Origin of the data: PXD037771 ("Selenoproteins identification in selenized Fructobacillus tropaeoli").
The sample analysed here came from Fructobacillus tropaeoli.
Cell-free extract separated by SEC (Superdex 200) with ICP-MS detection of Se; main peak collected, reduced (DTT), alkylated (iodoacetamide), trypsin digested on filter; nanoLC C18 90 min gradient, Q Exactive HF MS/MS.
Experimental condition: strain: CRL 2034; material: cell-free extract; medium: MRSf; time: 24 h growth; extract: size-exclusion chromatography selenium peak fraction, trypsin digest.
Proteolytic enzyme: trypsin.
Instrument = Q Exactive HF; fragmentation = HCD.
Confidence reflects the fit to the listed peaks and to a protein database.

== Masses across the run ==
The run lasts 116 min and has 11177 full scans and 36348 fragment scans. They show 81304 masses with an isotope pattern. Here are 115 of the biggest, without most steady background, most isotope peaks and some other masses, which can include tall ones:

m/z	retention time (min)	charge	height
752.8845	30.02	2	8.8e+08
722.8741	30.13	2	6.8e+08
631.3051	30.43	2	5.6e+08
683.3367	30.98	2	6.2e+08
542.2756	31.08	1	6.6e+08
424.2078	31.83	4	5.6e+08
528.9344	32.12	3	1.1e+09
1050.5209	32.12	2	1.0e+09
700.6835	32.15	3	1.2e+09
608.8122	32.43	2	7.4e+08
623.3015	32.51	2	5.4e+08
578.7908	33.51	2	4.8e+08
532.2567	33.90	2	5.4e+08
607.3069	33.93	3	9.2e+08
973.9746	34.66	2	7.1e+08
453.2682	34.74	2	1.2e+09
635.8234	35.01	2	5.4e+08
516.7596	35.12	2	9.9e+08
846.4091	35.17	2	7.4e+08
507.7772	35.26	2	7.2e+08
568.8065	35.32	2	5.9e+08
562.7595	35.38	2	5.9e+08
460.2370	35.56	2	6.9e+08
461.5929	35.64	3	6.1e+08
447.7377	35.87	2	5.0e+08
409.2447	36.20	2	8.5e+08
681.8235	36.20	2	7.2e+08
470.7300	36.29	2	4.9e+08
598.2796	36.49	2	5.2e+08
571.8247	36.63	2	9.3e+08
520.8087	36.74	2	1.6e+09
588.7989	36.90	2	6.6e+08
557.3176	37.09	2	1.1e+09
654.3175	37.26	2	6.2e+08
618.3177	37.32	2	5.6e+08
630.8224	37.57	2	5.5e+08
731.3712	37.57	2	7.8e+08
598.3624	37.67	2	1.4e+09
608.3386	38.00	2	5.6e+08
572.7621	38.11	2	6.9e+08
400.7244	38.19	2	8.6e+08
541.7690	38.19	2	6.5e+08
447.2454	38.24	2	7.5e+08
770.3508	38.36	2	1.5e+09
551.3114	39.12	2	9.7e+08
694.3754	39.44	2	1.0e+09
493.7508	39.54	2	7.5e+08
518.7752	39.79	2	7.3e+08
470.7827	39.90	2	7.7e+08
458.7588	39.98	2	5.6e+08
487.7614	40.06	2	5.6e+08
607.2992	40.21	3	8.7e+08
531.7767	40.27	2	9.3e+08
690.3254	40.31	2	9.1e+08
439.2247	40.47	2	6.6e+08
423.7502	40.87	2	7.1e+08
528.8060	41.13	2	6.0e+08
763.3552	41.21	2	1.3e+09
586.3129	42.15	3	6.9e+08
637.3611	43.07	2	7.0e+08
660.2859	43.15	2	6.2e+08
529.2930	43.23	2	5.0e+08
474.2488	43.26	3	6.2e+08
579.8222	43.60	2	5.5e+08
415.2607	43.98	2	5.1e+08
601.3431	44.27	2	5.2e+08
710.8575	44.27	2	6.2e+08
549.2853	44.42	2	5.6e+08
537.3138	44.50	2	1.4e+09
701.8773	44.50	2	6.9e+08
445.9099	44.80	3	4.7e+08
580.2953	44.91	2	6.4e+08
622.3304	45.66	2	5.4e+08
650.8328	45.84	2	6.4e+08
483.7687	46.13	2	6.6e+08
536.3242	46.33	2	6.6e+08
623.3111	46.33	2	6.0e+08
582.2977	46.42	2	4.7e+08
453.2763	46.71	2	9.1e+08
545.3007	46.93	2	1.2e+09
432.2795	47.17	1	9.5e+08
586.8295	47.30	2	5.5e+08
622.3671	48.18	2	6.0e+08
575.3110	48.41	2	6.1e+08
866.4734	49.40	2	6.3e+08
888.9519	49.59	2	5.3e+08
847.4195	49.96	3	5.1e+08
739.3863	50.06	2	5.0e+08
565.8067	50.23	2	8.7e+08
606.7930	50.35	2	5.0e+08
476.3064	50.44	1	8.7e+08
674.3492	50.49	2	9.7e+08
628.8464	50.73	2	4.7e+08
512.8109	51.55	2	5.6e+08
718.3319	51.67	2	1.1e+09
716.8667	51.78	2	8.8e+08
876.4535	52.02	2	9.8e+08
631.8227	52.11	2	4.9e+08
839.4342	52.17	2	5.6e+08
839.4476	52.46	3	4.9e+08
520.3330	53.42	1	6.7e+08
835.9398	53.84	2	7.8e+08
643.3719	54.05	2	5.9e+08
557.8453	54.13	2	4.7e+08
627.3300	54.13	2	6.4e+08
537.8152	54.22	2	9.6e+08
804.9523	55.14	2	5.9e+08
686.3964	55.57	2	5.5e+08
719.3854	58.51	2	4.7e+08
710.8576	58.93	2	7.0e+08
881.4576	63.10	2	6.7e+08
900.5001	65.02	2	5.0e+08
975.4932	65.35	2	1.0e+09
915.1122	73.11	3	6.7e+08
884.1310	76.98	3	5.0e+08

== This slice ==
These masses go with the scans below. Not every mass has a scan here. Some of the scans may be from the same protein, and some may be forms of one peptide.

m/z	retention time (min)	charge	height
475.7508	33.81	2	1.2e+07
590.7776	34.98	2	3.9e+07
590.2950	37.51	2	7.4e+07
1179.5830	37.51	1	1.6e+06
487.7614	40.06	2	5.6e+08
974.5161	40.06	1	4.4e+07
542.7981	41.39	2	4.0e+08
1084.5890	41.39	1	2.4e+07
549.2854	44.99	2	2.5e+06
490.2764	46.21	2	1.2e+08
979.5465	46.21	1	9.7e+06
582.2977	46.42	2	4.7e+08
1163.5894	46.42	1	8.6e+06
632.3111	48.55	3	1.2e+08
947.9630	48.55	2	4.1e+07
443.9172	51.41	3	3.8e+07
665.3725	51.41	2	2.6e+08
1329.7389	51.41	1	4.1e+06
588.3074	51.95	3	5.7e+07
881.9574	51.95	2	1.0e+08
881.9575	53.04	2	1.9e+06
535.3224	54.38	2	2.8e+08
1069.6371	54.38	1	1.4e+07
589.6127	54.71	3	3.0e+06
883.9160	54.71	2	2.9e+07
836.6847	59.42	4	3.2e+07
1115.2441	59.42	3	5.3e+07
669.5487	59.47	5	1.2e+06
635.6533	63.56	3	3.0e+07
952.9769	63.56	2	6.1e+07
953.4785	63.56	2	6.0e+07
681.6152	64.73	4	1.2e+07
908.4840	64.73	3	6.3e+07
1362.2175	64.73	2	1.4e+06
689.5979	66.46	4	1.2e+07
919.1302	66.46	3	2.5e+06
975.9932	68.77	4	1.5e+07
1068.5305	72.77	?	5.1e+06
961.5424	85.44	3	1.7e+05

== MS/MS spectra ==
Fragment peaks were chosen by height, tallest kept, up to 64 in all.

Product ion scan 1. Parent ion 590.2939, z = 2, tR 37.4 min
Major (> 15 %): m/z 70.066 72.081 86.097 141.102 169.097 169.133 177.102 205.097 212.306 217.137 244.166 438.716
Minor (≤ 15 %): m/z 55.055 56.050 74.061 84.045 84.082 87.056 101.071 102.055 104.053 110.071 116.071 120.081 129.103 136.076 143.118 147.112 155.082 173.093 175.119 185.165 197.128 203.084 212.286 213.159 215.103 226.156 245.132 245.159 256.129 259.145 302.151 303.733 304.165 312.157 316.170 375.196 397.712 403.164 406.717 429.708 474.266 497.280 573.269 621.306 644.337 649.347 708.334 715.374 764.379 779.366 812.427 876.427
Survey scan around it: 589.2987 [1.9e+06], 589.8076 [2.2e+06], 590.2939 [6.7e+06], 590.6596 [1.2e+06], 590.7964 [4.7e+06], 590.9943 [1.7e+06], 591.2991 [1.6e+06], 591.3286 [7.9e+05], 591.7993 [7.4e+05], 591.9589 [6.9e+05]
Fragment ions:
  175.119 y1 +R
  375.196 y3 +AE
  474.266 y4 +V
  621.306 y5 +M(+15.99)
  708.334 y6 +S
  779.366 y7 +A
  438.716 y8(2+) +P
  205.097 b2 +GF
  304.165 b3 +V
  876.427 b9
  302.151 y5-18(2+)
  644.337 y6-64
  715.374 y7-64
  812.427 y8-64
  406.717 y8-64(2+)
  429.708 y8-18(2+)
  177.102 a2
  141.102 internal PA-28
  169.097 internal PA
  169.133 internal VP-28
  197.128 internal VP
  256.129 internal PAS
  403.164 internal PASM(+15.99)
  573.269 internal PASM(+15.99)VA
  70.066 Imm-P
  72.081 Imm-V
  84.045 Imm-E-18
  102.055 Imm-E
  104.053 Imm-M
  120.081 Imm-F
Possible peptides: {"GFVPASM(+15.99)VAER": "very high, 99%"}
Protein: Ribosomal protein S1 (RpsA) (R53137_KAKDMLNK_00085, A0ABN9YIH6)

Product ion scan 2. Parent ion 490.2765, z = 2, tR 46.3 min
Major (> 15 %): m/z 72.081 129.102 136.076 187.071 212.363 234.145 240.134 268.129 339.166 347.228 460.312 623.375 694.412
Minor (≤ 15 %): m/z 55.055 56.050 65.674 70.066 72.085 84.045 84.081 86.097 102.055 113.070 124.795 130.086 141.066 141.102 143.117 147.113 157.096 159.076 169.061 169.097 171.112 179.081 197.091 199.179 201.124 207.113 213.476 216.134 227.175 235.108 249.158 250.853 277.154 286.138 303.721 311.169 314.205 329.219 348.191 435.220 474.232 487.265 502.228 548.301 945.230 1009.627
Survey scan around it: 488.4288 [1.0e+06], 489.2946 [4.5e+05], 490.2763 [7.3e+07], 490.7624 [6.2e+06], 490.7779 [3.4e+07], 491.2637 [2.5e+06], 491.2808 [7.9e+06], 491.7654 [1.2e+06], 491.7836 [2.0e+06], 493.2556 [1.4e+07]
Fragment ions:
  147.113 y1 +K
  234.145 y2 +S
  347.228 y3 +L
  460.312 y4 +L
  623.375 y5 +Y
  694.412 y6 +A
  187.071 b2 +EG
  286.138 b3 +V
  129.102 y1-18
  130.086 y1-17
  216.134 y2-18
  329.219 y3-18
  169.061 b2-18
  268.129 b3-18
  339.166 b4-18
  502.228 b5-18
  102.055 a1
  159.076 a2
  143.117 internal VA-28
  157.096 internal GV
  171.112 internal VA
  199.179 internal LL-28
  201.124 internal LS
  207.113 internal AY-28
  227.175 internal LL
  235.108 internal AY
  249.158 internal YL-28
  277.154 internal YL
  314.205 internal LLS
  348.191 internal AYL
  72.081 Imm-V
  84.045 Imm-E-18
  84.081 Imm-K-17
  86.097 Imm-L/I
  136.076 Imm-Y
Possible peptides: {"EGVAYLLSK": "very high, 99%"}
Protein: Ribosomal protein S1 (RpsA) (R53137_KAKDMLNK_00085, A0ABN9YIH6)

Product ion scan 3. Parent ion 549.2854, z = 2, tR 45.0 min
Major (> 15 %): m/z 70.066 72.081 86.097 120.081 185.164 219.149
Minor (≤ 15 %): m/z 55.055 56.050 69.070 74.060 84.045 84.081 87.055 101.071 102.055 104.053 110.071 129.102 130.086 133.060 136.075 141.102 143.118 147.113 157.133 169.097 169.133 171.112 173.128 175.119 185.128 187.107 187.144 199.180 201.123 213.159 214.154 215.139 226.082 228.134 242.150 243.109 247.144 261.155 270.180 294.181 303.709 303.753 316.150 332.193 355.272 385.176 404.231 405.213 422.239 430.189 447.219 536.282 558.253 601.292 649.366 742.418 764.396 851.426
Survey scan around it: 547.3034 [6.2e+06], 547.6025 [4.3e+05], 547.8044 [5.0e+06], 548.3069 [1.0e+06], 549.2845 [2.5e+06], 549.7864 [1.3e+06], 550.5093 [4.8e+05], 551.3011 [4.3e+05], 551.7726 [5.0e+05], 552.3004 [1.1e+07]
Fragment ions:
  147.113 y1 +K
  294.181 y2 +F
  422.239 y3 +Q
  536.282 y4 +N
  649.366 y5 +L
  764.396 y6 +D
  851.426 y7 +S
  247.144 b2 +FV
  129.102 y1-18
  130.086 y1-17
  404.231 y3-18
  405.213 y3-17
  219.149 a2
  169.097 internal VS-18
  187.107 internal VS
  228.134 internal LN
  243.109 internal NQ
  316.150 internal SDL
  72.081 Imm-V
  84.045 Imm-Q-17
  84.081 Imm-K-17
  86.097 Imm-L/I
  87.055 Imm-N
  101.071 Imm-Q
  120.081 Imm-F
Possible peptides: {"FVSDLNQFK": "very high, 99%"}
Protein: Ribosomal protein S1 (RpsA) (R53137_KAKDMLNK_00085, A0ABN9YIH6)

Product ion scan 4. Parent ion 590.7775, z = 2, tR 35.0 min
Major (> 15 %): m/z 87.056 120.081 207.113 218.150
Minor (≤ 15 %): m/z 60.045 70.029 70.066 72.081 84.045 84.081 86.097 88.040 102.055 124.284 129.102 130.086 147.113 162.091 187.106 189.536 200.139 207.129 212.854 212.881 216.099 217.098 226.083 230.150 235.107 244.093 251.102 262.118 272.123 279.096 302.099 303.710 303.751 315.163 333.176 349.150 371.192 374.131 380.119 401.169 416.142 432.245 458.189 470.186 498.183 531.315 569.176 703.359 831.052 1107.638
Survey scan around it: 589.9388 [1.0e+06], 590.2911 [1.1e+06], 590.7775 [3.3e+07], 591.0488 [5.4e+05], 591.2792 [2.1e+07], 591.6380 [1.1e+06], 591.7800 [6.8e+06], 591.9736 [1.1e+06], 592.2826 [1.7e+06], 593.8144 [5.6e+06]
Fragment ions:
  147.113 y1 +K
  218.150 y2 +A
  333.176 y3 +D
  432.245 y4 +V
  531.315 y5 +V
  703.359 y7 +GD
  235.107 b2 +SF
  349.150 b3 +N
  129.102 y1-18
  130.086 y1-17
  200.139 y2-18
  315.163 y3-18
  217.098 b2-18
  60.045 a1
  207.113 a2
  216.099 internal NE-28
  226.083 internal NE-18
  244.093 internal NE
  262.118 internal FN
  272.123 internal GDV
  302.099 internal EGD
  371.192 internal GDVV
  401.169 internal EGDV
  416.142 internal NEGD
  72.081 Imm-V
  84.045 Imm-E-18
  84.081 Imm-K-17
  87.056 Imm-N
  88.040 Imm-D
  102.055 Imm-E
  120.081 Imm-F
Possible peptides: {"SFNEGDVVDAK": "very high, 99%"}
Protein: Ribosomal protein S1 (RpsA) (R53137_KAKDMLNK_00085, A0ABN9YIH6)

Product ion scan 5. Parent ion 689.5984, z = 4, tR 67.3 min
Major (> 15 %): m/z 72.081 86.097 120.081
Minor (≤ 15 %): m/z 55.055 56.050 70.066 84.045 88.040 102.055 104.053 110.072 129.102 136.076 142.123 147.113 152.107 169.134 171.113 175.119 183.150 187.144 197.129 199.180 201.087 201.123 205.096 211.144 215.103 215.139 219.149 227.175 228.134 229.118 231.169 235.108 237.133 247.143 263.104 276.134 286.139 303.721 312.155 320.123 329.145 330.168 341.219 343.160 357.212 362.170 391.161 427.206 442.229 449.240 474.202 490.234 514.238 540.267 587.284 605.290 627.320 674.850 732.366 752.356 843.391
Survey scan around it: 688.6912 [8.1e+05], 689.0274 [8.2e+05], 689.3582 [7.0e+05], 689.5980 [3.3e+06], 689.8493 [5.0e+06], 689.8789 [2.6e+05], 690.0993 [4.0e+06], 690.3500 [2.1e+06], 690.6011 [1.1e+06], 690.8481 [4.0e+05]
Fragment ions:
  175.119 y1 +R
  427.206 y3 +HD
  514.238 y4 +S
  627.320 y5 +I
  843.391 y7 +SE
  540.267 y9(2+) +HV
  674.850 y12(2+) +GLV
  732.366 y13(2+) +D
  215.139 b2 +LT
  330.168 b3 +D
  605.290 b6 +FGA
  752.356 b7 +F
  197.129 b2-18
  312.155 b3-18
  587.284 b6-18
  187.144 a2
  171.113 internal LG
  201.123 internal IS
  205.096 internal FG
  215.103 internal VD
  219.149 internal FV-28
  228.134 internal LGG
  229.118 internal DL
  235.108 internal DF-28
  237.133 internal VH
  247.143 internal FV
  263.104 internal DF
  276.134 internal FGA
  286.139 internal DLG
  320.123 internal DFG
  329.145 internal GGVD
  343.160 internal DLGG
  362.170 internal FVD
  391.161 internal DFGA
  72.081 Imm-V
  84.045 Imm-E-18
  86.097 Imm-L/I
  88.040 Imm-D
  102.055 Imm-E
  110.072 Imm-H
  120.081 Imm-F
Possible peptides: {"LTDFGAFVDLGGVDGLVHVSEISHDR": "high, 90%"}
Protein: Ribosomal protein S1 (RpsA) (R53137_KAKDMLNK_00085, A0ABN9YIH6)

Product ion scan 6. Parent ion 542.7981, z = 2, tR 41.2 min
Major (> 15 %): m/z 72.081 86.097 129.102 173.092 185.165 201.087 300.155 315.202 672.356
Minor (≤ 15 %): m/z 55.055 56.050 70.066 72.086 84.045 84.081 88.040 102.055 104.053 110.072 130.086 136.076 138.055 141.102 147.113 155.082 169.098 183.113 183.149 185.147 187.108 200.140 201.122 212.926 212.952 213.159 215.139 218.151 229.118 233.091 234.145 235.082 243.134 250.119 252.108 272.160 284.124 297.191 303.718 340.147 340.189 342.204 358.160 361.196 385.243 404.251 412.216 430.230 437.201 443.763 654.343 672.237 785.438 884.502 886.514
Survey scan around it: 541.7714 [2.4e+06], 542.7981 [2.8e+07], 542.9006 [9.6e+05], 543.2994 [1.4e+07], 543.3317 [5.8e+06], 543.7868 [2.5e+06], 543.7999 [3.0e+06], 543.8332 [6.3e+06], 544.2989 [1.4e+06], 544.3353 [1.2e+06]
Fragment ions:
  147.113 y1 +K
  218.151 y2 +A
  315.202 y3 +P
  430.230 y4 +D
  272.160 y5(2+) +I
  672.356 y6 +E
  785.438 y7 +I
  884.502 y8 +V
  201.087 b2 +AE
  300.155 b3 +V
  129.102 y1-18
  130.086 y1-17
  200.140 y2-18
  201.122 y2-17
  297.191 y3-18
  412.216 y4-18
  654.343 y6-18
  173.092 a2
  141.102 internal PA-28
  169.098 internal PA
  185.165 internal VI-28
  213.159 internal VI
  215.139 internal IE-28
  229.118 internal EV
  243.134 internal IE
  284.124 internal DPA
  340.147 internal EID-18
  342.204 internal EVI
  358.160 internal EID
  70.066 Imm-P
  72.081 Imm-V
  84.045 Imm-E-18
  84.081 Imm-K-17
  86.097 Imm-L/I
  88.040 Imm-D
  102.055 Imm-E
Possible peptides: {"AEVIEIDPAK": "very high, 99%"}
Protein: Ribosomal protein S1 (RpsA) (R53137_KAKDMLNK_00085, A0ABN9YIH6)

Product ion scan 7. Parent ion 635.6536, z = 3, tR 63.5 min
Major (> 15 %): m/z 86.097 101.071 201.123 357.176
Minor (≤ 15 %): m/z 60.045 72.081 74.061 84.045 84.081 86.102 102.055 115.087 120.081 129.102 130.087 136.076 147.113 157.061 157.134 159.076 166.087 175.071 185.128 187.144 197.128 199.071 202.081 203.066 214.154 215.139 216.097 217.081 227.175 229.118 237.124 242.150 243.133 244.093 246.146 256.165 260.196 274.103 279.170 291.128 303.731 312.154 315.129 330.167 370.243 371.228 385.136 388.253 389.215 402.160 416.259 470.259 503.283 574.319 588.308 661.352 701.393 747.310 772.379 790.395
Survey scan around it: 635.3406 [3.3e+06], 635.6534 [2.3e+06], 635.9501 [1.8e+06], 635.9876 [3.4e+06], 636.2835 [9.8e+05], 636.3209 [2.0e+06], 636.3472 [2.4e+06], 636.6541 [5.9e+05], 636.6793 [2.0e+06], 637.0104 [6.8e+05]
Fragment ions:
  147.113 y1 +K
  74.061 y1(2+)
  260.196 y2 +I
  388.253 y3 +Q
  503.283 y4 +D
  574.319 y5 +A
  661.352 y6 +S
  790.395 y7 +E
  203.066 b2 +SD
  747.310 b7
  129.102 y1-18
  130.087 y1-17
  370.243 y3-18
  371.228 y3-17
  772.379 y7-18
  60.045 a1
  175.071 a2
  157.134 internal LA-28
  159.076 internal SA
  185.128 internal LA
  199.071 internal DT-18
  202.081 internal NS
  214.154 internal QI-28
  215.139 internal EL-28
  216.097 internal TN
  217.081 internal DT
  227.175 internal LL
  242.150 internal QI
  243.133 internal EL
  244.093 internal DQ
  256.165 internal LAA
  274.103 internal SAD
  312.154 internal SEL-18
  315.129 internal ADQ
  330.167 internal SEL
  357.176 internal DQI
  402.160 internal SADQ
  84.045 Imm-E-18
  84.081 Imm-K-17
  86.097 Imm-L/I
  101.071 Imm-Q
  102.055 Imm-E
Possible peptides: {"SDTNSELLAALESADQIK": "very high, 99%"}
Protein: Ribosomal protein S1 (RpsA) (R53137_KAKDMLNK_00085, A0ABN9YIH6)

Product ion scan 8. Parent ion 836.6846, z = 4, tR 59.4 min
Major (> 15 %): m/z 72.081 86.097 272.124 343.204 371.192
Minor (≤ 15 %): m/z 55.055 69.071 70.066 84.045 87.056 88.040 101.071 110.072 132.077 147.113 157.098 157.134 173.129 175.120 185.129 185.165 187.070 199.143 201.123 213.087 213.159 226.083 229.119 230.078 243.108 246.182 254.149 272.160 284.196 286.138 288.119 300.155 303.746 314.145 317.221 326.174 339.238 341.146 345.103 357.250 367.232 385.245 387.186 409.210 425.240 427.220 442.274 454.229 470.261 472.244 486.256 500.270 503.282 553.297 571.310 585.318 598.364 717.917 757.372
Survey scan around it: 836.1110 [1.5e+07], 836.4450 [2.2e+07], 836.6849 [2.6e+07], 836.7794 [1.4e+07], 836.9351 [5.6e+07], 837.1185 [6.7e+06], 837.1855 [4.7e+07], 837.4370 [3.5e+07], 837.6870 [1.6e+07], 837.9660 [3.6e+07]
Fragment ions:
  175.120 y1 +R
  343.204 y3 +PA
  442.274 y4 +V
  598.364 y6 +GV
  157.098 b2 +VG
  272.124 b3 +D
  371.192 b4 +V
  470.261 b5 +V
  571.310 b6 +T
  757.372 b8 +GE
  553.297 b6-18
  157.134 internal LA-28
  173.129 internal VT-28
  185.129 internal LA
  185.165 internal VL-28
  187.070 internal GE
  199.143 internal VV
  201.123 internal VT
  213.159 internal VL
  229.119 internal EV
  230.078 internal DN
  243.108 internal NQ
  284.196 internal VLA
  286.138 internal GEV
  288.119 internal TGE
  300.155 internal AID
  314.145 internal NQA
  345.103 internal DND
  367.232 internal VVPA
  387.186 internal VTGE
  70.066 Imm-P
  72.081 Imm-V
  84.045 Imm-E-18
  86.097 Imm-L/I
  87.056 Imm-N
  88.040 Imm-D
  101.071 Imm-Q
  110.072 Imm-H
Possible peptides: {"VGDVVTGEVLAIDNDNQAVIGLHTGEEGVVPAR": "high, 90%"}
Protein: Ribosomal protein S1 (RpsA) (R53137_KAKDMLNK_00085, A0ABN9YIH6)

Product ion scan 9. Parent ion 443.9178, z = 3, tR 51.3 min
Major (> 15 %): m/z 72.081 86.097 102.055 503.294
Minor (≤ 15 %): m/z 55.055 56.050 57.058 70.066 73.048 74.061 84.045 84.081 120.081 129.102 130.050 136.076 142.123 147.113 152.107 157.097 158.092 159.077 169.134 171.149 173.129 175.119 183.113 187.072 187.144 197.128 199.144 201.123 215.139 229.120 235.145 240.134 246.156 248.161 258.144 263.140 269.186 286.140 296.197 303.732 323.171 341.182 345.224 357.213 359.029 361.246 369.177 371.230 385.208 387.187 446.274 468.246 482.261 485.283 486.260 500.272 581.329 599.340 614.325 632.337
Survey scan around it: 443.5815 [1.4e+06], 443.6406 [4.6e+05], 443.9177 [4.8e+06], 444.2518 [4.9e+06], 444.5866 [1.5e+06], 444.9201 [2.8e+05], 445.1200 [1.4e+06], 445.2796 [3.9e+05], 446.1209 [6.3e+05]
Fragment ions:
  175.119 y1 +R
  246.156 y2 +A
  345.224 y3 +V
  446.274 y4 +T
  503.294 y5 +G
  632.337 y6 +E
  215.139 b2 +LT
  371.230 b4 +VG
  500.272 b5 +E
  599.340 b6 +V
  158.092 y1-17
  485.283 y5-18
  614.325 y6-18
  197.128 b2-18
  296.197 b3-18
  482.261 b5-18
  581.329 b6-18
  187.144 a2
  129.102 internal VG-28
  157.097 internal VG
  159.077 internal GT
  171.149 internal VV-28
  173.129 internal TV-28
  183.113 internal TV-18
  187.072 internal GE
  199.144 internal VV
  201.123 internal TV
  229.120 internal EV
  240.134 internal TVG-18
  258.144 internal TVG
  286.140 internal VGE
  385.208 internal VGEV
  387.187 internal TVGE
  72.081 Imm-V
  74.061 Imm-T
  84.045 Imm-E-18
  86.097 Imm-L/I
  102.055 Imm-E
Possible peptides: {"LTVGEVVEGTVAR": "very high, 99%"}
Protein: Ribosomal protein S1 (RpsA) (R53137_KAKDMLNK_00085, A0ABN9YIH6)

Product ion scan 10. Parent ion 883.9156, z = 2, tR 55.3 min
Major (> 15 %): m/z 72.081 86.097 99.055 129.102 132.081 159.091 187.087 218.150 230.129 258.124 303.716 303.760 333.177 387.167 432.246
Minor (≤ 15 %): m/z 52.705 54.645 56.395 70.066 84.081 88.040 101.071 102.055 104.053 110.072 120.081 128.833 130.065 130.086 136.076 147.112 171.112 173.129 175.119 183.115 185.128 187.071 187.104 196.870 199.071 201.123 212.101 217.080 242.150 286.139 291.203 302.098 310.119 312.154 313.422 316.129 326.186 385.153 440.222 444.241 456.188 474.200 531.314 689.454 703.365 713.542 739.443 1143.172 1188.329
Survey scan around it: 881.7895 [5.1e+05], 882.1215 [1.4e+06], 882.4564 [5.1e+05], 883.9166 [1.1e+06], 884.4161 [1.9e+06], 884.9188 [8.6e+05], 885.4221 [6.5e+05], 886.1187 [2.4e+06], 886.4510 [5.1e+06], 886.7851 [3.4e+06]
Compared with scan 4, the neutral mass is about 586.28 Da heavier. The peaks in common include that scan's y1, y2, y3, y4, y5 and y7.
Fragment ions:
  147.112 y1 +K
  218.150 y2 +A
  333.177 y3 +D
  432.246 y4 +V
  531.314 y5 +V
  703.365 y7 +GD
  258.124 b2 +AW
  387.167 b3 +E
  474.200 b4 +S
  129.102 y1-18
  130.086 y1-17
  201.123 y2-17
  456.188 b4-18
  230.129 a2
  187.071 internal EG
  199.071 internal ES-18
  217.080 internal ES
  286.139 internal VDA
  302.098 internal EGD
  316.129 internal WE
  72.081 Imm-V
  84.081 Imm-K-17
  86.097 Imm-L/I
  88.040 Imm-D
  102.055 Imm-E
  120.081 Imm-F
  159.091 Imm-W
Possible peptides: {"AWESLSFNEGDVVDAK": "very high, 99%"}
Protein: Ribosomal protein S1 (RpsA) (R53137_KAKDMLNK_00085, A0ABN9YIH6)

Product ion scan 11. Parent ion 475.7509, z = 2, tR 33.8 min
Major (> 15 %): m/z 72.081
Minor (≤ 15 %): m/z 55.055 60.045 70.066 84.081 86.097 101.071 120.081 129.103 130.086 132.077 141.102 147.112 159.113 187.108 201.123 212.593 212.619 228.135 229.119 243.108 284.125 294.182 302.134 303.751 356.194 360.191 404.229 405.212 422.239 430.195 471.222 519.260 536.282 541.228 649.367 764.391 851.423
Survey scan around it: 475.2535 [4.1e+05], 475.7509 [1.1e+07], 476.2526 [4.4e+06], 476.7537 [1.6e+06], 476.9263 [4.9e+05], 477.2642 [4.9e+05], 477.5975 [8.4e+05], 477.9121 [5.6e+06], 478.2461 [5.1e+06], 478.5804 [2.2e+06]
Compared with scan 3, this peptide measures about 147.07 Da lighter. Recurring here: that scan's y1, y2, y3, y4, y5, y6 and y7.
Fragment ions:
  147.112 y1 +K
  294.182 y2 +F
  422.239 y3 +Q
  536.282 y4 +N
  649.367 y5 +L
  764.391 y6 +D
  851.423 y7 +S
  187.108 b2 +VS
  302.134 b3 +D
  129.103 y1-18
  130.086 y1-17
  404.229 y3-18
  405.212 y3-17
  519.260 y4-17
  284.125 b3-18
  159.113 a2
  201.123 internal DL-28
  228.135 internal LN
  229.119 internal DL
  243.108 internal NQ
  356.194 internal LNQ
  430.195 internal SDLN
  471.222 internal DLNQ
  60.045 Imm-S
  72.081 Imm-V
  84.081 Imm-K-17
  86.097 Imm-L/I
  101.071 Imm-Q
  120.081 Imm-F
Possible peptides: {"VSDLNQFK": "very high, 99%"}
Protein: Ribosomal protein S1 (RpsA) (R53137_KAKDMLNK_00085, A0ABN9YIH6)

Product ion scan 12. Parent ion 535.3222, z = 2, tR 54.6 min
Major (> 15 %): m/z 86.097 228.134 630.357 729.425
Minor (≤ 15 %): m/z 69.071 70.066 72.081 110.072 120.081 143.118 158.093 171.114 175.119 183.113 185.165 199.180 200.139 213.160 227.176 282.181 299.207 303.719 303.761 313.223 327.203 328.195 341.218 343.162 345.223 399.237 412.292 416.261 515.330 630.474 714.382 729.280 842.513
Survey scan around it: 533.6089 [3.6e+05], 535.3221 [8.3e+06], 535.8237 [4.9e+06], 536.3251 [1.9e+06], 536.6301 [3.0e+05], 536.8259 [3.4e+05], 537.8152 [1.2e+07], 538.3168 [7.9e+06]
Fragment ions:
  175.119 y1 +R
  345.223 y3 +GI
  416.261 y4 +A
  515.330 y5 +V
  630.357 y6 +D
  729.425 y7 +V
  842.513 y8 +I
  228.134 b3 +GGL
  341.218 b4 +I
  158.093 y1-17
  328.195 y3-17
  399.237 y4-17
  200.139 a3
  313.223 a4
  143.118 internal GL-28
  171.114 internal GL
  185.165 internal IV-28
  199.180 internal LI-28
  213.160 internal IV
  227.176 internal LI
  343.162 internal DVAG
  72.081 Imm-V
  86.097 Imm-L/I
Possible peptides: {"GGLIVDVAGIR": "very high, 99%"}
Protein: Ribosomal protein S1 (RpsA) (R53137_KAKDMLNK_00085, A0ABN9YIH6)

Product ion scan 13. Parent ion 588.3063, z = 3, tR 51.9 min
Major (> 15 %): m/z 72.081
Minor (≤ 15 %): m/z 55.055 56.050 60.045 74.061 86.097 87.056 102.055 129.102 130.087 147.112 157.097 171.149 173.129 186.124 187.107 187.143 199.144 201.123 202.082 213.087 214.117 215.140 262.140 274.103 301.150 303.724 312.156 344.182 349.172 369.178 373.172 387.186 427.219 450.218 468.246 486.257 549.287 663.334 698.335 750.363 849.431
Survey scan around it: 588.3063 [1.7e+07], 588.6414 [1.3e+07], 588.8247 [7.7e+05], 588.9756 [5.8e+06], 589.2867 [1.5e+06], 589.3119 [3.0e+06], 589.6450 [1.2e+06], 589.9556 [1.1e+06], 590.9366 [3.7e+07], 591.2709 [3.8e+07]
Fragment ions:
  147.112 y1 +K
  74.061 y1(2+)
  262.140 y2 +D
  349.172 y3 +S
  450.218 y4 +T
  549.287 y5 +V
  663.334 y6 +N
  750.363 y7 +S
  849.431 y8 +V
  157.097 b2 +VG
  373.172 b4 +DT
  486.257 b5 +I
  130.087 y1-17
  468.246 b5-18
  698.335 b7-18
  129.102 a2
  171.149 internal VV-28
  173.129 internal TV-28
  186.124 internal NV-28
  187.107 internal VS
  187.143 internal TI-28
  199.144 internal VV
  201.123 internal TV
  202.082 internal SN
  214.117 internal NV
  215.140 internal TI
  274.103 internal GDT
  301.150 internal VSN
  344.182 internal TIE
  387.186 internal GDTI
  60.045 Imm-S
  72.081 Imm-V
  86.097 Imm-L/I
  87.056 Imm-N
  102.055 Imm-E
Possible peptides: {"VGDTIETVVVSNVTSDK": "very high, 99%"}
Protein: Ribosomal protein S1 (RpsA) (R53137_KAKDMLNK_00085, A0ABN9YIH6)

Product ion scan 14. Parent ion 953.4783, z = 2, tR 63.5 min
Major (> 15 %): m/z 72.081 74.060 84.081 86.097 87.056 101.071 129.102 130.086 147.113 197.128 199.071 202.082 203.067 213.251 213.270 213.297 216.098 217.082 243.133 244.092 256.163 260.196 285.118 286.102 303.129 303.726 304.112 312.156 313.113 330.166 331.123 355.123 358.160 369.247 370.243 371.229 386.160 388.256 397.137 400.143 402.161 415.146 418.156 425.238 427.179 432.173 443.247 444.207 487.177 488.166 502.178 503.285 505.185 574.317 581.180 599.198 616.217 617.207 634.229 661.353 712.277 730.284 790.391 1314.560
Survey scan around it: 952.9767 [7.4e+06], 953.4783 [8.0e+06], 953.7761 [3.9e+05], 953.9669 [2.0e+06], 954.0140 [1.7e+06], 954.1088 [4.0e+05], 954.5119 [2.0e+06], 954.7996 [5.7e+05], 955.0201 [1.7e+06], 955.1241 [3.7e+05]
Fragment ions:
  147.113 y1 +K
  260.196 y2 +I
  388.256 y3 +Q
  503.285 y4 +D
  574.317 y5 +A
  661.353 y6 +S
  790.391 y7 +E
  203.067 b2 +SD
  304.112 b3 +T
  418.156 b4 +N
  505.185 b5 +S
  634.229 b6 +E
  129.102 y1-18
  130.086 y1-17
  370.243 y3-18
  371.229 y3-17
  286.102 b3-18
  400.143 b4-18
  487.177 b5-18
  488.166 b5-17
  616.217 b6-18
  617.207 b6-17
  730.284 b7-17
  199.071 internal DT-18
  202.082 internal NS
  216.098 internal TN
  217.082 internal DT
  243.133 internal EL
  244.092 internal DQ
  256.163 internal LAA
  285.118 internal TNS-18
  303.129 internal TNS
  312.156 internal SEL-18
  313.113 internal DTN-18
  330.166 internal SEL
  331.123 internal DTN
  369.247 internal LLAA
  402.161 internal SADQ
  432.173 internal TNSE
  443.247 internal SELL
  444.207 internal NSEL
  74.060 Imm-T
  84.081 Imm-K-17
  86.097 Imm-L/I
  87.056 Imm-N
  101.071 Imm-Q
Possible peptides: {"SDTNSELLAALESADQIK at M+1": "very high, 99%"}
Protein: Ribosomal protein S1 (RpsA) (R53137_KAKDMLNK_00085, A0ABN9YIH6)

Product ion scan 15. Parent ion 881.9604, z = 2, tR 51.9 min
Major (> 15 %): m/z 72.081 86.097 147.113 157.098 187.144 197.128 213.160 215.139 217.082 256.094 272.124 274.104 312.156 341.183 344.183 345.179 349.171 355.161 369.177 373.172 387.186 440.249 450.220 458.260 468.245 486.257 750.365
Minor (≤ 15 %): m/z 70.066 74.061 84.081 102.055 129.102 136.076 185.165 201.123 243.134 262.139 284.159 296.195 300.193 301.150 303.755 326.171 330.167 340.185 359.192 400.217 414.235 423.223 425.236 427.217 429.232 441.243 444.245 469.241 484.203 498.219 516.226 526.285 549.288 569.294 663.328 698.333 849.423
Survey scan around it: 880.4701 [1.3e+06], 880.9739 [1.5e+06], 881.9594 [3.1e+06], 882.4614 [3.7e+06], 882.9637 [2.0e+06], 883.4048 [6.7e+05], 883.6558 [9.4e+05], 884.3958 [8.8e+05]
The same neutral mass as scan 13, in a different charge state and at about the same time. Shared peaks include that scan's y1, y2, y3, y4, y5, y6, y7 and y8.
Fragment ions:
  147.113 y1 +K
  262.139 y2 +D
  349.171 y3 +S
  450.220 y4 +T
  549.288 y5 +V
  663.328 y6 +N
  750.365 y7 +S
  849.423 y8 +V
  157.098 b2 +VG
  272.124 b3 +D
  373.172 b4 +T
  486.257 b5 +I
  355.161 b4-18
  468.245 b5-18
  698.333 b7-18
  129.102 a2
  345.179 a4
  458.260 a5
  187.144 internal TI-28
  197.128 internal TI-18
  201.123 internal TV
  215.139 internal TI
  217.082 internal DT
  243.134 internal IE
  256.094 internal GDT-18
  274.104 internal GDT
  300.193 internal TVV
  301.150 internal VSN
  312.156 internal DTI-18
  326.171 internal TIE-18
  330.167 internal DTI
  344.183 internal TIE
  387.186 internal GDTI
  400.217 internal VVSN
  429.232 internal ETVV
  72.081 Imm-V
  74.061 Imm-T
  84.081 Imm-K-17
  86.097 Imm-L/I
  102.055 Imm-E
Possible peptides: {"VGDTIETVVVSNVTSDK": "very high, 99%"}
Protein: Ribosomal protein S1 (RpsA) (R53137_KAKDMLNK_00085, A0ABN9YIH6)

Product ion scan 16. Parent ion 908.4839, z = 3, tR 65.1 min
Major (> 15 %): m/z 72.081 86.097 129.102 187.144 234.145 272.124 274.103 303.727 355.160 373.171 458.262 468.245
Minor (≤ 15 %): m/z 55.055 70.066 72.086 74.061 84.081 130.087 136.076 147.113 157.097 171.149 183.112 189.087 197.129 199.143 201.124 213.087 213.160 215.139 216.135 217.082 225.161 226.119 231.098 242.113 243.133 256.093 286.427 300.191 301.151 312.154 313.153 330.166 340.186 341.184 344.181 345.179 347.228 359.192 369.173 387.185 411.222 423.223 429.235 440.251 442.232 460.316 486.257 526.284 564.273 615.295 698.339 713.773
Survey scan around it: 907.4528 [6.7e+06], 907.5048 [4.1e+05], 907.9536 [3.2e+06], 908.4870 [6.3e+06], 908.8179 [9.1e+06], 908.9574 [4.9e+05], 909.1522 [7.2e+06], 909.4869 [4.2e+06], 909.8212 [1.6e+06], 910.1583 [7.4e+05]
Compared with scan 15, this peptide measures about 960.52 Da heavier. Recurring here: that scan's b2, b3, b4, b5 and y1.
Fragment ions:
  147.113 y1 +K
  74.061 y1(2+)
  234.145 y2 +S
  347.228 y3 +L
  460.316 y4 +L
  157.097 b2 +VG
  272.124 b3 +D
  373.171 b4 +T
  486.257 b5 +I
  615.295 b6 +E
  130.087 y1-17
  216.135 y2-18
  355.160 b4-18
  468.245 b5-18
  698.339 b7-18
  129.102 a2
  345.179 a4
  458.262 a5
  171.149 internal VV-28
  183.112 internal TV-18
  187.144 internal TI-28
  189.087 internal TS
  197.129 internal TI-18
  199.143 internal VV
  201.124 internal TV
  213.087 internal ET-18
  215.139 internal TI
  217.082 internal DT
  231.098 internal ET
  243.133 internal IE
  256.093 internal GDT-18
  274.103 internal GDT
  300.191 internal TVV
  301.151 internal VSN
  312.154 internal DTI-18
  330.166 internal DTI
  344.181 internal TIE
  387.185 internal GDTI
  429.235 internal ETVV
  72.081 Imm-V
  84.081 Imm-K-17
  86.097 Imm-L/I
  136.076 Imm-Y
Possible peptides: {"VGDTIETVVVSNVTSDKEGVAYLLSK": "high, 90%"}
Protein: Ribosomal protein S1 (RpsA) (R53137_KAKDMLNK_00085, A0ABN9YIH6)

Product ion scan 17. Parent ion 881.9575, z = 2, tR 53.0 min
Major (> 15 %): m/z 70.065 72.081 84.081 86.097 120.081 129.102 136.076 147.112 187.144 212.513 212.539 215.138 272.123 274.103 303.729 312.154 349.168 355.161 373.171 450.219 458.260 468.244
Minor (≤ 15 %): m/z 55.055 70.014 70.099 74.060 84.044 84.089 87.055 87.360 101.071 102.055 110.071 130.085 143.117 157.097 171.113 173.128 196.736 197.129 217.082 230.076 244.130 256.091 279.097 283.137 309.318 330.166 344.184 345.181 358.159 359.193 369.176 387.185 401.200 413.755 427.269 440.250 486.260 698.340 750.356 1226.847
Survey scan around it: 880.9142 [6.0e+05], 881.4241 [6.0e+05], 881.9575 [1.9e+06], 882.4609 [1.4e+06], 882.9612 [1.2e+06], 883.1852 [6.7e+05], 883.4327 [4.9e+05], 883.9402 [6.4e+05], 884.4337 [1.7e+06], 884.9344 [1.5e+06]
Same neutral mass as scan 13, at another charge. Recurring here: scan 13's b2, b4, b5, y1, y3, y4 and y7.
Fragment ions:
  147.112 y1 +K
  349.168 y3 +SD
  450.219 y4 +T
  750.356 y7 +SNV
  157.097 b2 +VG
  272.123 b3 +D
  373.171 b4 +T
  486.260 b5 +I
  130.085 y1-17
  355.161 b4-18
  468.244 b5-18
  698.340 b7-18
  129.102 a2
  244.130 a3
  458.260 a5
  187.144 internal TI-28
  197.129 internal TI-18
  215.138 internal TI
  217.082 internal DT
  256.091 internal GDT-18
  274.103 internal GDT
  312.154 internal DTI-18
  330.166 internal DTI
  344.184 internal TIE
  387.185 internal GDTI
  72.081 Imm-V
  74.060 Imm-T
  84.044 Imm-E-18
  84.081 Imm-K-17
  86.097 Imm-L/I
  87.055 Imm-N
  102.055 Imm-E
Possible peptides: {"VGDTIETVVVSNVTSDK": "very high, 99%"}
Protein: Ribosomal protein S1 (RpsA) (R53137_KAKDMLNK_00085, A0ABN9YIH6)

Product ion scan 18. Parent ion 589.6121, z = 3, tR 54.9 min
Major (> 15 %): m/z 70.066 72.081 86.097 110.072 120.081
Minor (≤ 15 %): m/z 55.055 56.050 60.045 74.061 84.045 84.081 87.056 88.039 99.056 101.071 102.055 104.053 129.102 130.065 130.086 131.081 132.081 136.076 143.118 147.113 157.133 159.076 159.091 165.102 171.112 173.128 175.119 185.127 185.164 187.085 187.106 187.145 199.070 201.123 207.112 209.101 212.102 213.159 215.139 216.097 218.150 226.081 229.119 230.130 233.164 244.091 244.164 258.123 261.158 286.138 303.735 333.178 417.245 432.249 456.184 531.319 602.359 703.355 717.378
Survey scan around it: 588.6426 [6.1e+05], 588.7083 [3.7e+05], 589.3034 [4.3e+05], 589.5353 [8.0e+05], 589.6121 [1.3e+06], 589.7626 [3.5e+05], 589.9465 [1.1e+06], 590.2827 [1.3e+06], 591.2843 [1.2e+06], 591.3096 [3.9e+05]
The same neutral mass as scan 10, at another charge and at about the same time. Recurring here: that scan's b2, y1, y2, y3, y4, y5 and y7.
Fragment ions:
  147.113 y1 +K
  74.061 y1(2+)
  218.150 y2 +A
  333.178 y3 +D
  432.249 y4 +V
  531.319 y5 +V
  703.355 y7 +GD
  258.123 b2 +AW
  129.102 y1-18
  130.086 y1-17
  201.123 y2-17
  456.184 b4-18
  230.130 a2
  286.138 internal VDA
  60.045 Imm-S
  72.081 Imm-V
  84.045 Imm-E-18
  84.081 Imm-K-17
  86.097 Imm-L/I
  87.056 Imm-N
  88.039 Imm-D
  102.055 Imm-E
  120.081 Imm-F
  159.091 Imm-W
Possible peptides: {"AWESLSFNEGDVVDAK": "high, 90%"}
Protein: Ribosomal protein S1 (RpsA) (R53137_KAKDMLNK_00085, A0ABN9YIH6)

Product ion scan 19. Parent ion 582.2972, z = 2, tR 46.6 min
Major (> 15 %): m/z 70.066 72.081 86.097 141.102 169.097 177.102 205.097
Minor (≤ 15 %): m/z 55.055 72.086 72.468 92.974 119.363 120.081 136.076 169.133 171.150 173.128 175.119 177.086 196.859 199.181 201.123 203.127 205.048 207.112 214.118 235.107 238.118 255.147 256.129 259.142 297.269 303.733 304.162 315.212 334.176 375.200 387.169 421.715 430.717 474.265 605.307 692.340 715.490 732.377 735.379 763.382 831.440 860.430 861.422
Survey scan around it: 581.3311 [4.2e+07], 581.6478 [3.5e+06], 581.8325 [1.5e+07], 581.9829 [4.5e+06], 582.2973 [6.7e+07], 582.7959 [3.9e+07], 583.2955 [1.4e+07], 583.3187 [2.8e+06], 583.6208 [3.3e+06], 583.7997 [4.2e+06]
Against scan 1, this peptide measures about 15.99 Da lighter. Recurring here: scan 1's b2, b3, y1, y3 and y4. Moved by the same mass, divided by the ion's charge: scan 1's b9 to 860.430, y5 to 605.307, y6 to 692.340, y7 to 763.382, y8(2+) to 430.717.
Fragment ions:
  175.119 y1 +R
  375.200 y3 +AE
  474.265 y4 +V
  605.307 y5 +M
  692.340 y6 +S
  763.382 y7 +A
  430.717 y8(2+) +P
  205.097 b2 +GF
  304.162 b3 +V
  860.430 b9
  421.715 y8-18(2+)
  177.102 a2
  141.102 internal PA-28
  169.097 internal PA
  238.118 internal PAS-18
  256.129 internal PAS
  387.169 internal PASM
  70.066 Imm-P
  72.081 Imm-V
  120.081 Imm-F
Possible peptides: {"GFVPASMVAER": "very high, 99%"}
Protein: Ribosomal protein S1 (RpsA) (R53137_KAKDMLNK_00085, A0ABN9YIH6)

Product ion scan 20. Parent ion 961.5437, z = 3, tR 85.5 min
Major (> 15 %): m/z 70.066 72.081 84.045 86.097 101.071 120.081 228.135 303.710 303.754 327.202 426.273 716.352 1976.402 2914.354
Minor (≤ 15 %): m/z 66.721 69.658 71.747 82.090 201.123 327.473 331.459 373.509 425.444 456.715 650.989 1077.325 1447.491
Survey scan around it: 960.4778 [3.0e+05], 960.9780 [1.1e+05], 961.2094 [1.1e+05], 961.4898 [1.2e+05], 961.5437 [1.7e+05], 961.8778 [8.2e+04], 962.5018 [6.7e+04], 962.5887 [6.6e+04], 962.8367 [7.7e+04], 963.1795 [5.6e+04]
Fragment ions: nothing assigned
Possible peptides: none found

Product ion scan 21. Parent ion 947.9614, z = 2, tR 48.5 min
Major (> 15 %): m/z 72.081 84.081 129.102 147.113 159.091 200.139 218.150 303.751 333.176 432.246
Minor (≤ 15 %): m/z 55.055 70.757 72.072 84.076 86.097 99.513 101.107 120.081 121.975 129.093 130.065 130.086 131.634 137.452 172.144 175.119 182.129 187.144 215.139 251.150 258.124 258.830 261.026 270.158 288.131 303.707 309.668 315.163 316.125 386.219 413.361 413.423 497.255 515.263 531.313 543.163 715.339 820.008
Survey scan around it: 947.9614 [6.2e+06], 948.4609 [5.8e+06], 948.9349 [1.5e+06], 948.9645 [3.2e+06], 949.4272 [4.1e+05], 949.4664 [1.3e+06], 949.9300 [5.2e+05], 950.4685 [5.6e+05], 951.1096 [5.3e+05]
Compared with scan 10, this peptide measures about 128.09 Da heavier. The peaks in common include scan 10's y1, y2, y3, y4 and y5. Moved by the same mass: scan 10's b2 to 386.219 (b3 here), b3 to 515.263 (b4 here).
Fragment ions:
  147.113 y1 +K
  218.150 y2 +A
  333.176 y3 +D
  432.246 y4 +V
  531.313 y5 +V
  200.139 b2 +KA
  386.219 b3 +W
  515.263 b4 +E
  129.102 y1-18
  130.086 y1-17
  315.163 y3-18
  182.129 b2-18
  497.255 b4-18
  101.107 a1
  172.144 a2
  258.124 internal AW
  72.081 Imm-V
  84.081 Imm-K-17
  86.097 Imm-L/I
  120.081 Imm-F
  159.091 Imm-W
Possible peptides: {"KAWESLSFNEGDVVDAK": "very high, 99%"}
Protein: Ribosomal protein S1 (RpsA) (R53137_KAKDMLNK_00085, A0ABN9YIH6)

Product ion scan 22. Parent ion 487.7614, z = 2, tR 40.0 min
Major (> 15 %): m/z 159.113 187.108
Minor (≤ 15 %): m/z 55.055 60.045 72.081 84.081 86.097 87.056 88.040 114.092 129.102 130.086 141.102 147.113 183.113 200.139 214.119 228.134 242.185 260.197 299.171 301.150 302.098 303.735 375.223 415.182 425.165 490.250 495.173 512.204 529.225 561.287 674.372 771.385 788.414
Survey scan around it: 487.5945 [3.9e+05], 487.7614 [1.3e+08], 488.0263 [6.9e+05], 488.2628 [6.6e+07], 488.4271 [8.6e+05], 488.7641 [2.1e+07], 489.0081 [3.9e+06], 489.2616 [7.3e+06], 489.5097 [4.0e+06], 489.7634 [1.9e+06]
Fragment ions:
  147.113 y1 +K
  260.197 y2 +L
  375.223 y3 +D
  490.250 y4 +D
  561.287 y5 +A
  674.372 y6 +L
  788.414 y7 +N
  187.108 b2 +SV
  301.150 b3 +N
  129.102 y1-18
  130.086 y1-17
  242.185 y2-18
  771.385 y7-17
  60.045 a1
  159.113 a2
  200.139 internal NL-28
  214.119 internal VN
  228.134 internal NL
  299.171 internal NLA
  302.098 internal ADD
  415.182 internal LADD
  72.081 Imm-V
  84.081 Imm-K-17
  86.097 Imm-L/I
  87.056 Imm-N
  88.040 Imm-D
Possible peptides: {"SVNLADDLK": "very high, 99%"}
Protein: Ribosomal protein S1 (RpsA) (R53137_KAKDMLNK_00085, A0ABN9YIH6)

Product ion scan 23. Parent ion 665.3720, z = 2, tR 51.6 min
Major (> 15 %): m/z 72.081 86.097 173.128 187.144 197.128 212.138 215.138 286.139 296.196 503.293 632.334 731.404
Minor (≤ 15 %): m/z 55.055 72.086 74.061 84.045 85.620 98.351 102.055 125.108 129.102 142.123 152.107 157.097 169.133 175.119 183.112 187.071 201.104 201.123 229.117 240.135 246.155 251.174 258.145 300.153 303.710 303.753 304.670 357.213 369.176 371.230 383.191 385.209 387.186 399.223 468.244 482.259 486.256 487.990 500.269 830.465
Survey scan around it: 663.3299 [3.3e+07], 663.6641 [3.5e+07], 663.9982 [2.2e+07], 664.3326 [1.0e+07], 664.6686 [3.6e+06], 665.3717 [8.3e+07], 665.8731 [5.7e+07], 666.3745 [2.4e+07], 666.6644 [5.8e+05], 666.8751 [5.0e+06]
The same neutral mass as scan 9, in a different charge state and at about the same time. Recurring here: scan 9's b2, b4, b5, y1, y2, y5 and y6.
Fragment ions:
  175.119 y1 +R
  246.155 y2 +A
  503.293 y5 +GTV
  632.334 y6 +E
  731.404 y7 +V
  830.465 y8 +V
  215.138 b2 +LT
  371.230 b4 +VG
  500.269 b5 +E
  197.128 b2-18
  296.196 b3-18
  482.259 b5-18
  187.144 a2
  129.102 internal VG-28
  157.097 internal VG
  173.128 internal TV-28
  183.112 internal TV-18
  187.071 internal GE
  201.123 internal TV
  229.117 internal EV
  240.135 internal TVG-18
  258.145 internal TVG
  286.139 internal VGE
  385.209 internal VGEV
  387.186 internal TVGE
  72.081 Imm-V
  74.061 Imm-T
  84.045 Imm-E-18
  86.097 Imm-L/I
  102.055 Imm-E
Possible peptides: {"LTVGEVVEGTVAR": "very high, 99%"}
Protein: Ribosomal protein S1 (RpsA) (R53137_KAKDMLNK_00085, A0ABN9YIH6)

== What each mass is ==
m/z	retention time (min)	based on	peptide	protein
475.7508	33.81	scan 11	VSDLNQFK	Ribosomal protein S1 (RpsA) (A0ABN9YIH6)
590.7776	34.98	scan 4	SFNEGDVVDAK	Ribosomal protein S1 (RpsA) (A0ABN9YIH6)
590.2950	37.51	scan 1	GFVPASM(+15.99)VAER	Ribosomal protein S1 (RpsA) (A0ABN9YIH6)
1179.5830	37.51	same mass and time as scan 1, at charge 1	GFVPASM(+15.99)VAER	Ribosomal protein S1 (RpsA) (A0ABN9YIH6)
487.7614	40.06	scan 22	SVNLADDLK	Ribosomal protein S1 (RpsA) (A0ABN9YIH6)
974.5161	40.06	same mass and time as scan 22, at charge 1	SVNLADDLK	Ribosomal protein S1 (RpsA) (A0ABN9YIH6)
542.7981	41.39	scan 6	AEVIEIDPAK	Ribosomal protein S1 (RpsA) (A0ABN9YIH6)
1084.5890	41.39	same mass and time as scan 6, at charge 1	AEVIEIDPAK	Ribosomal protein S1 (RpsA) (A0ABN9YIH6)
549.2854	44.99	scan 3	FVSDLNQFK	Ribosomal protein S1 (RpsA) (A0ABN9YIH6)
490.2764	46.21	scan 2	EGVAYLLSK	Ribosomal protein S1 (RpsA) (A0ABN9YIH6)
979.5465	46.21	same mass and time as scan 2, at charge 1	EGVAYLLSK	Ribosomal protein S1 (RpsA) (A0ABN9YIH6)
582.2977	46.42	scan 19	GFVPASMVAER	Ribosomal protein S1 (RpsA) (A0ABN9YIH6)
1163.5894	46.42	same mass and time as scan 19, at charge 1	GFVPASMVAER	Ribosomal protein S1 (RpsA) (A0ABN9YIH6)
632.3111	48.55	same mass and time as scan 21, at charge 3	KAWESLSFNEGDVVDAK	Ribosomal protein S1 (RpsA) (A0ABN9YIH6)
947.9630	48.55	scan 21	KAWESLSFNEGDVVDAK	Ribosomal protein S1 (RpsA) (A0ABN9YIH6)
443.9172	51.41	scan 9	LTVGEVVEGTVAR	Ribosomal protein S1 (RpsA) (A0ABN9YIH6)
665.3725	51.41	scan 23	LTVGEVVEGTVAR	Ribosomal protein S1 (RpsA) (A0ABN9YIH6)
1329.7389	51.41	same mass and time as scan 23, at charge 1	LTVGEVVEGTVAR	Ribosomal protein S1 (RpsA) (A0ABN9YIH6)
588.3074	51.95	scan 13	VGDTIETVVVSNVTSDK	Ribosomal protein S1 (RpsA) (A0ABN9YIH6)
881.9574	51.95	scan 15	VGDTIETVVVSNVTSDK	Ribosomal protein S1 (RpsA) (A0ABN9YIH6)
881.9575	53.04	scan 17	VGDTIETVVVSNVTSDK	Ribosomal protein S1 (RpsA) (A0ABN9YIH6)
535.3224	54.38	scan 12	GGLIVDVAGIR	Ribosomal protein S1 (RpsA) (A0ABN9YIH6)
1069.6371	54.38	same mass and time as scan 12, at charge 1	GGLIVDVAGIR	Ribosomal protein S1 (RpsA) (A0ABN9YIH6)
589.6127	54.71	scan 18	AWESLSFNEGDVVDAK	Ribosomal protein S1 (RpsA) (A0ABN9YIH6)
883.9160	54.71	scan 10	AWESLSFNEGDVVDAK	Ribosomal protein S1 (RpsA) (A0ABN9YIH6)
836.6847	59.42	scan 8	VGDVVTGEVLAIDNDNQAVIGLHTGEEGVVPAR	Ribosomal protein S1 (RpsA) (A0ABN9YIH6)
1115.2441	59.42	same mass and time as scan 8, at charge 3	VGDVVTGEVLAIDNDNQAVIGLHTGEEGVVPAR	Ribosomal protein S1 (RpsA) (A0ABN9YIH6)
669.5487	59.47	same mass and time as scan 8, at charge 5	VGDVVTGEVLAIDNDNQAVIGLHTGEEGVVPAR	Ribosomal protein S1 (RpsA) (A0ABN9YIH6)
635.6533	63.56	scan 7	SDTNSELLAALESADQIK	Ribosomal protein S1 (RpsA) (A0ABN9YIH6)
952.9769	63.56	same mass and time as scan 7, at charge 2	SDTNSELLAALESADQIK	Ribosomal protein S1 (RpsA) (A0ABN9YIH6)
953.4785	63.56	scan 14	SDTNSELLAALESADQIK at M+1	Ribosomal protein S1 (RpsA) (A0ABN9YIH6)
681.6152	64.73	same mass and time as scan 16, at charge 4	VGDTIETVVVSNVTSDKEGVAYLLSK	Ribosomal protein S1 (RpsA) (A0ABN9YIH6)
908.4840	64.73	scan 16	VGDTIETVVVSNVTSDKEGVAYLLSK	Ribosomal protein S1 (RpsA) (A0ABN9YIH6)
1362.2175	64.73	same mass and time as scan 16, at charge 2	VGDTIETVVVSNVTSDKEGVAYLLSK	Ribosomal protein S1 (RpsA) (A0ABN9YIH6)
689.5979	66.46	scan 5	LTDFGAFVDLGGVDGLVHVSEISHDR	Ribosomal protein S1 (RpsA) (A0ABN9YIH6)
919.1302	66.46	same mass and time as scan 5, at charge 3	LTDFGAFVDLGGVDGLVHVSEISHDR	Ribosomal protein S1 (RpsA) (A0ABN9YIH6)
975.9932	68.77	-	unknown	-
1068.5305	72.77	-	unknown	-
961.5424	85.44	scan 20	unknown	-

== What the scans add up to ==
- Scans 1, 2, 3, 4, 5, 6, 7, 8, 9, 10, 11, 12, 13, 14, 15, 16, 17, 18, 19, 21, 22 and 23: 16 peptides of Ribosomal protein S1 (RpsA) (R53137_KAKDMLNK_00085, A0ABN9YIH6). These scans cover residues 2-52, 59-93, 100-116, 123-153, 159-168 and 194-232 of its 396 residues.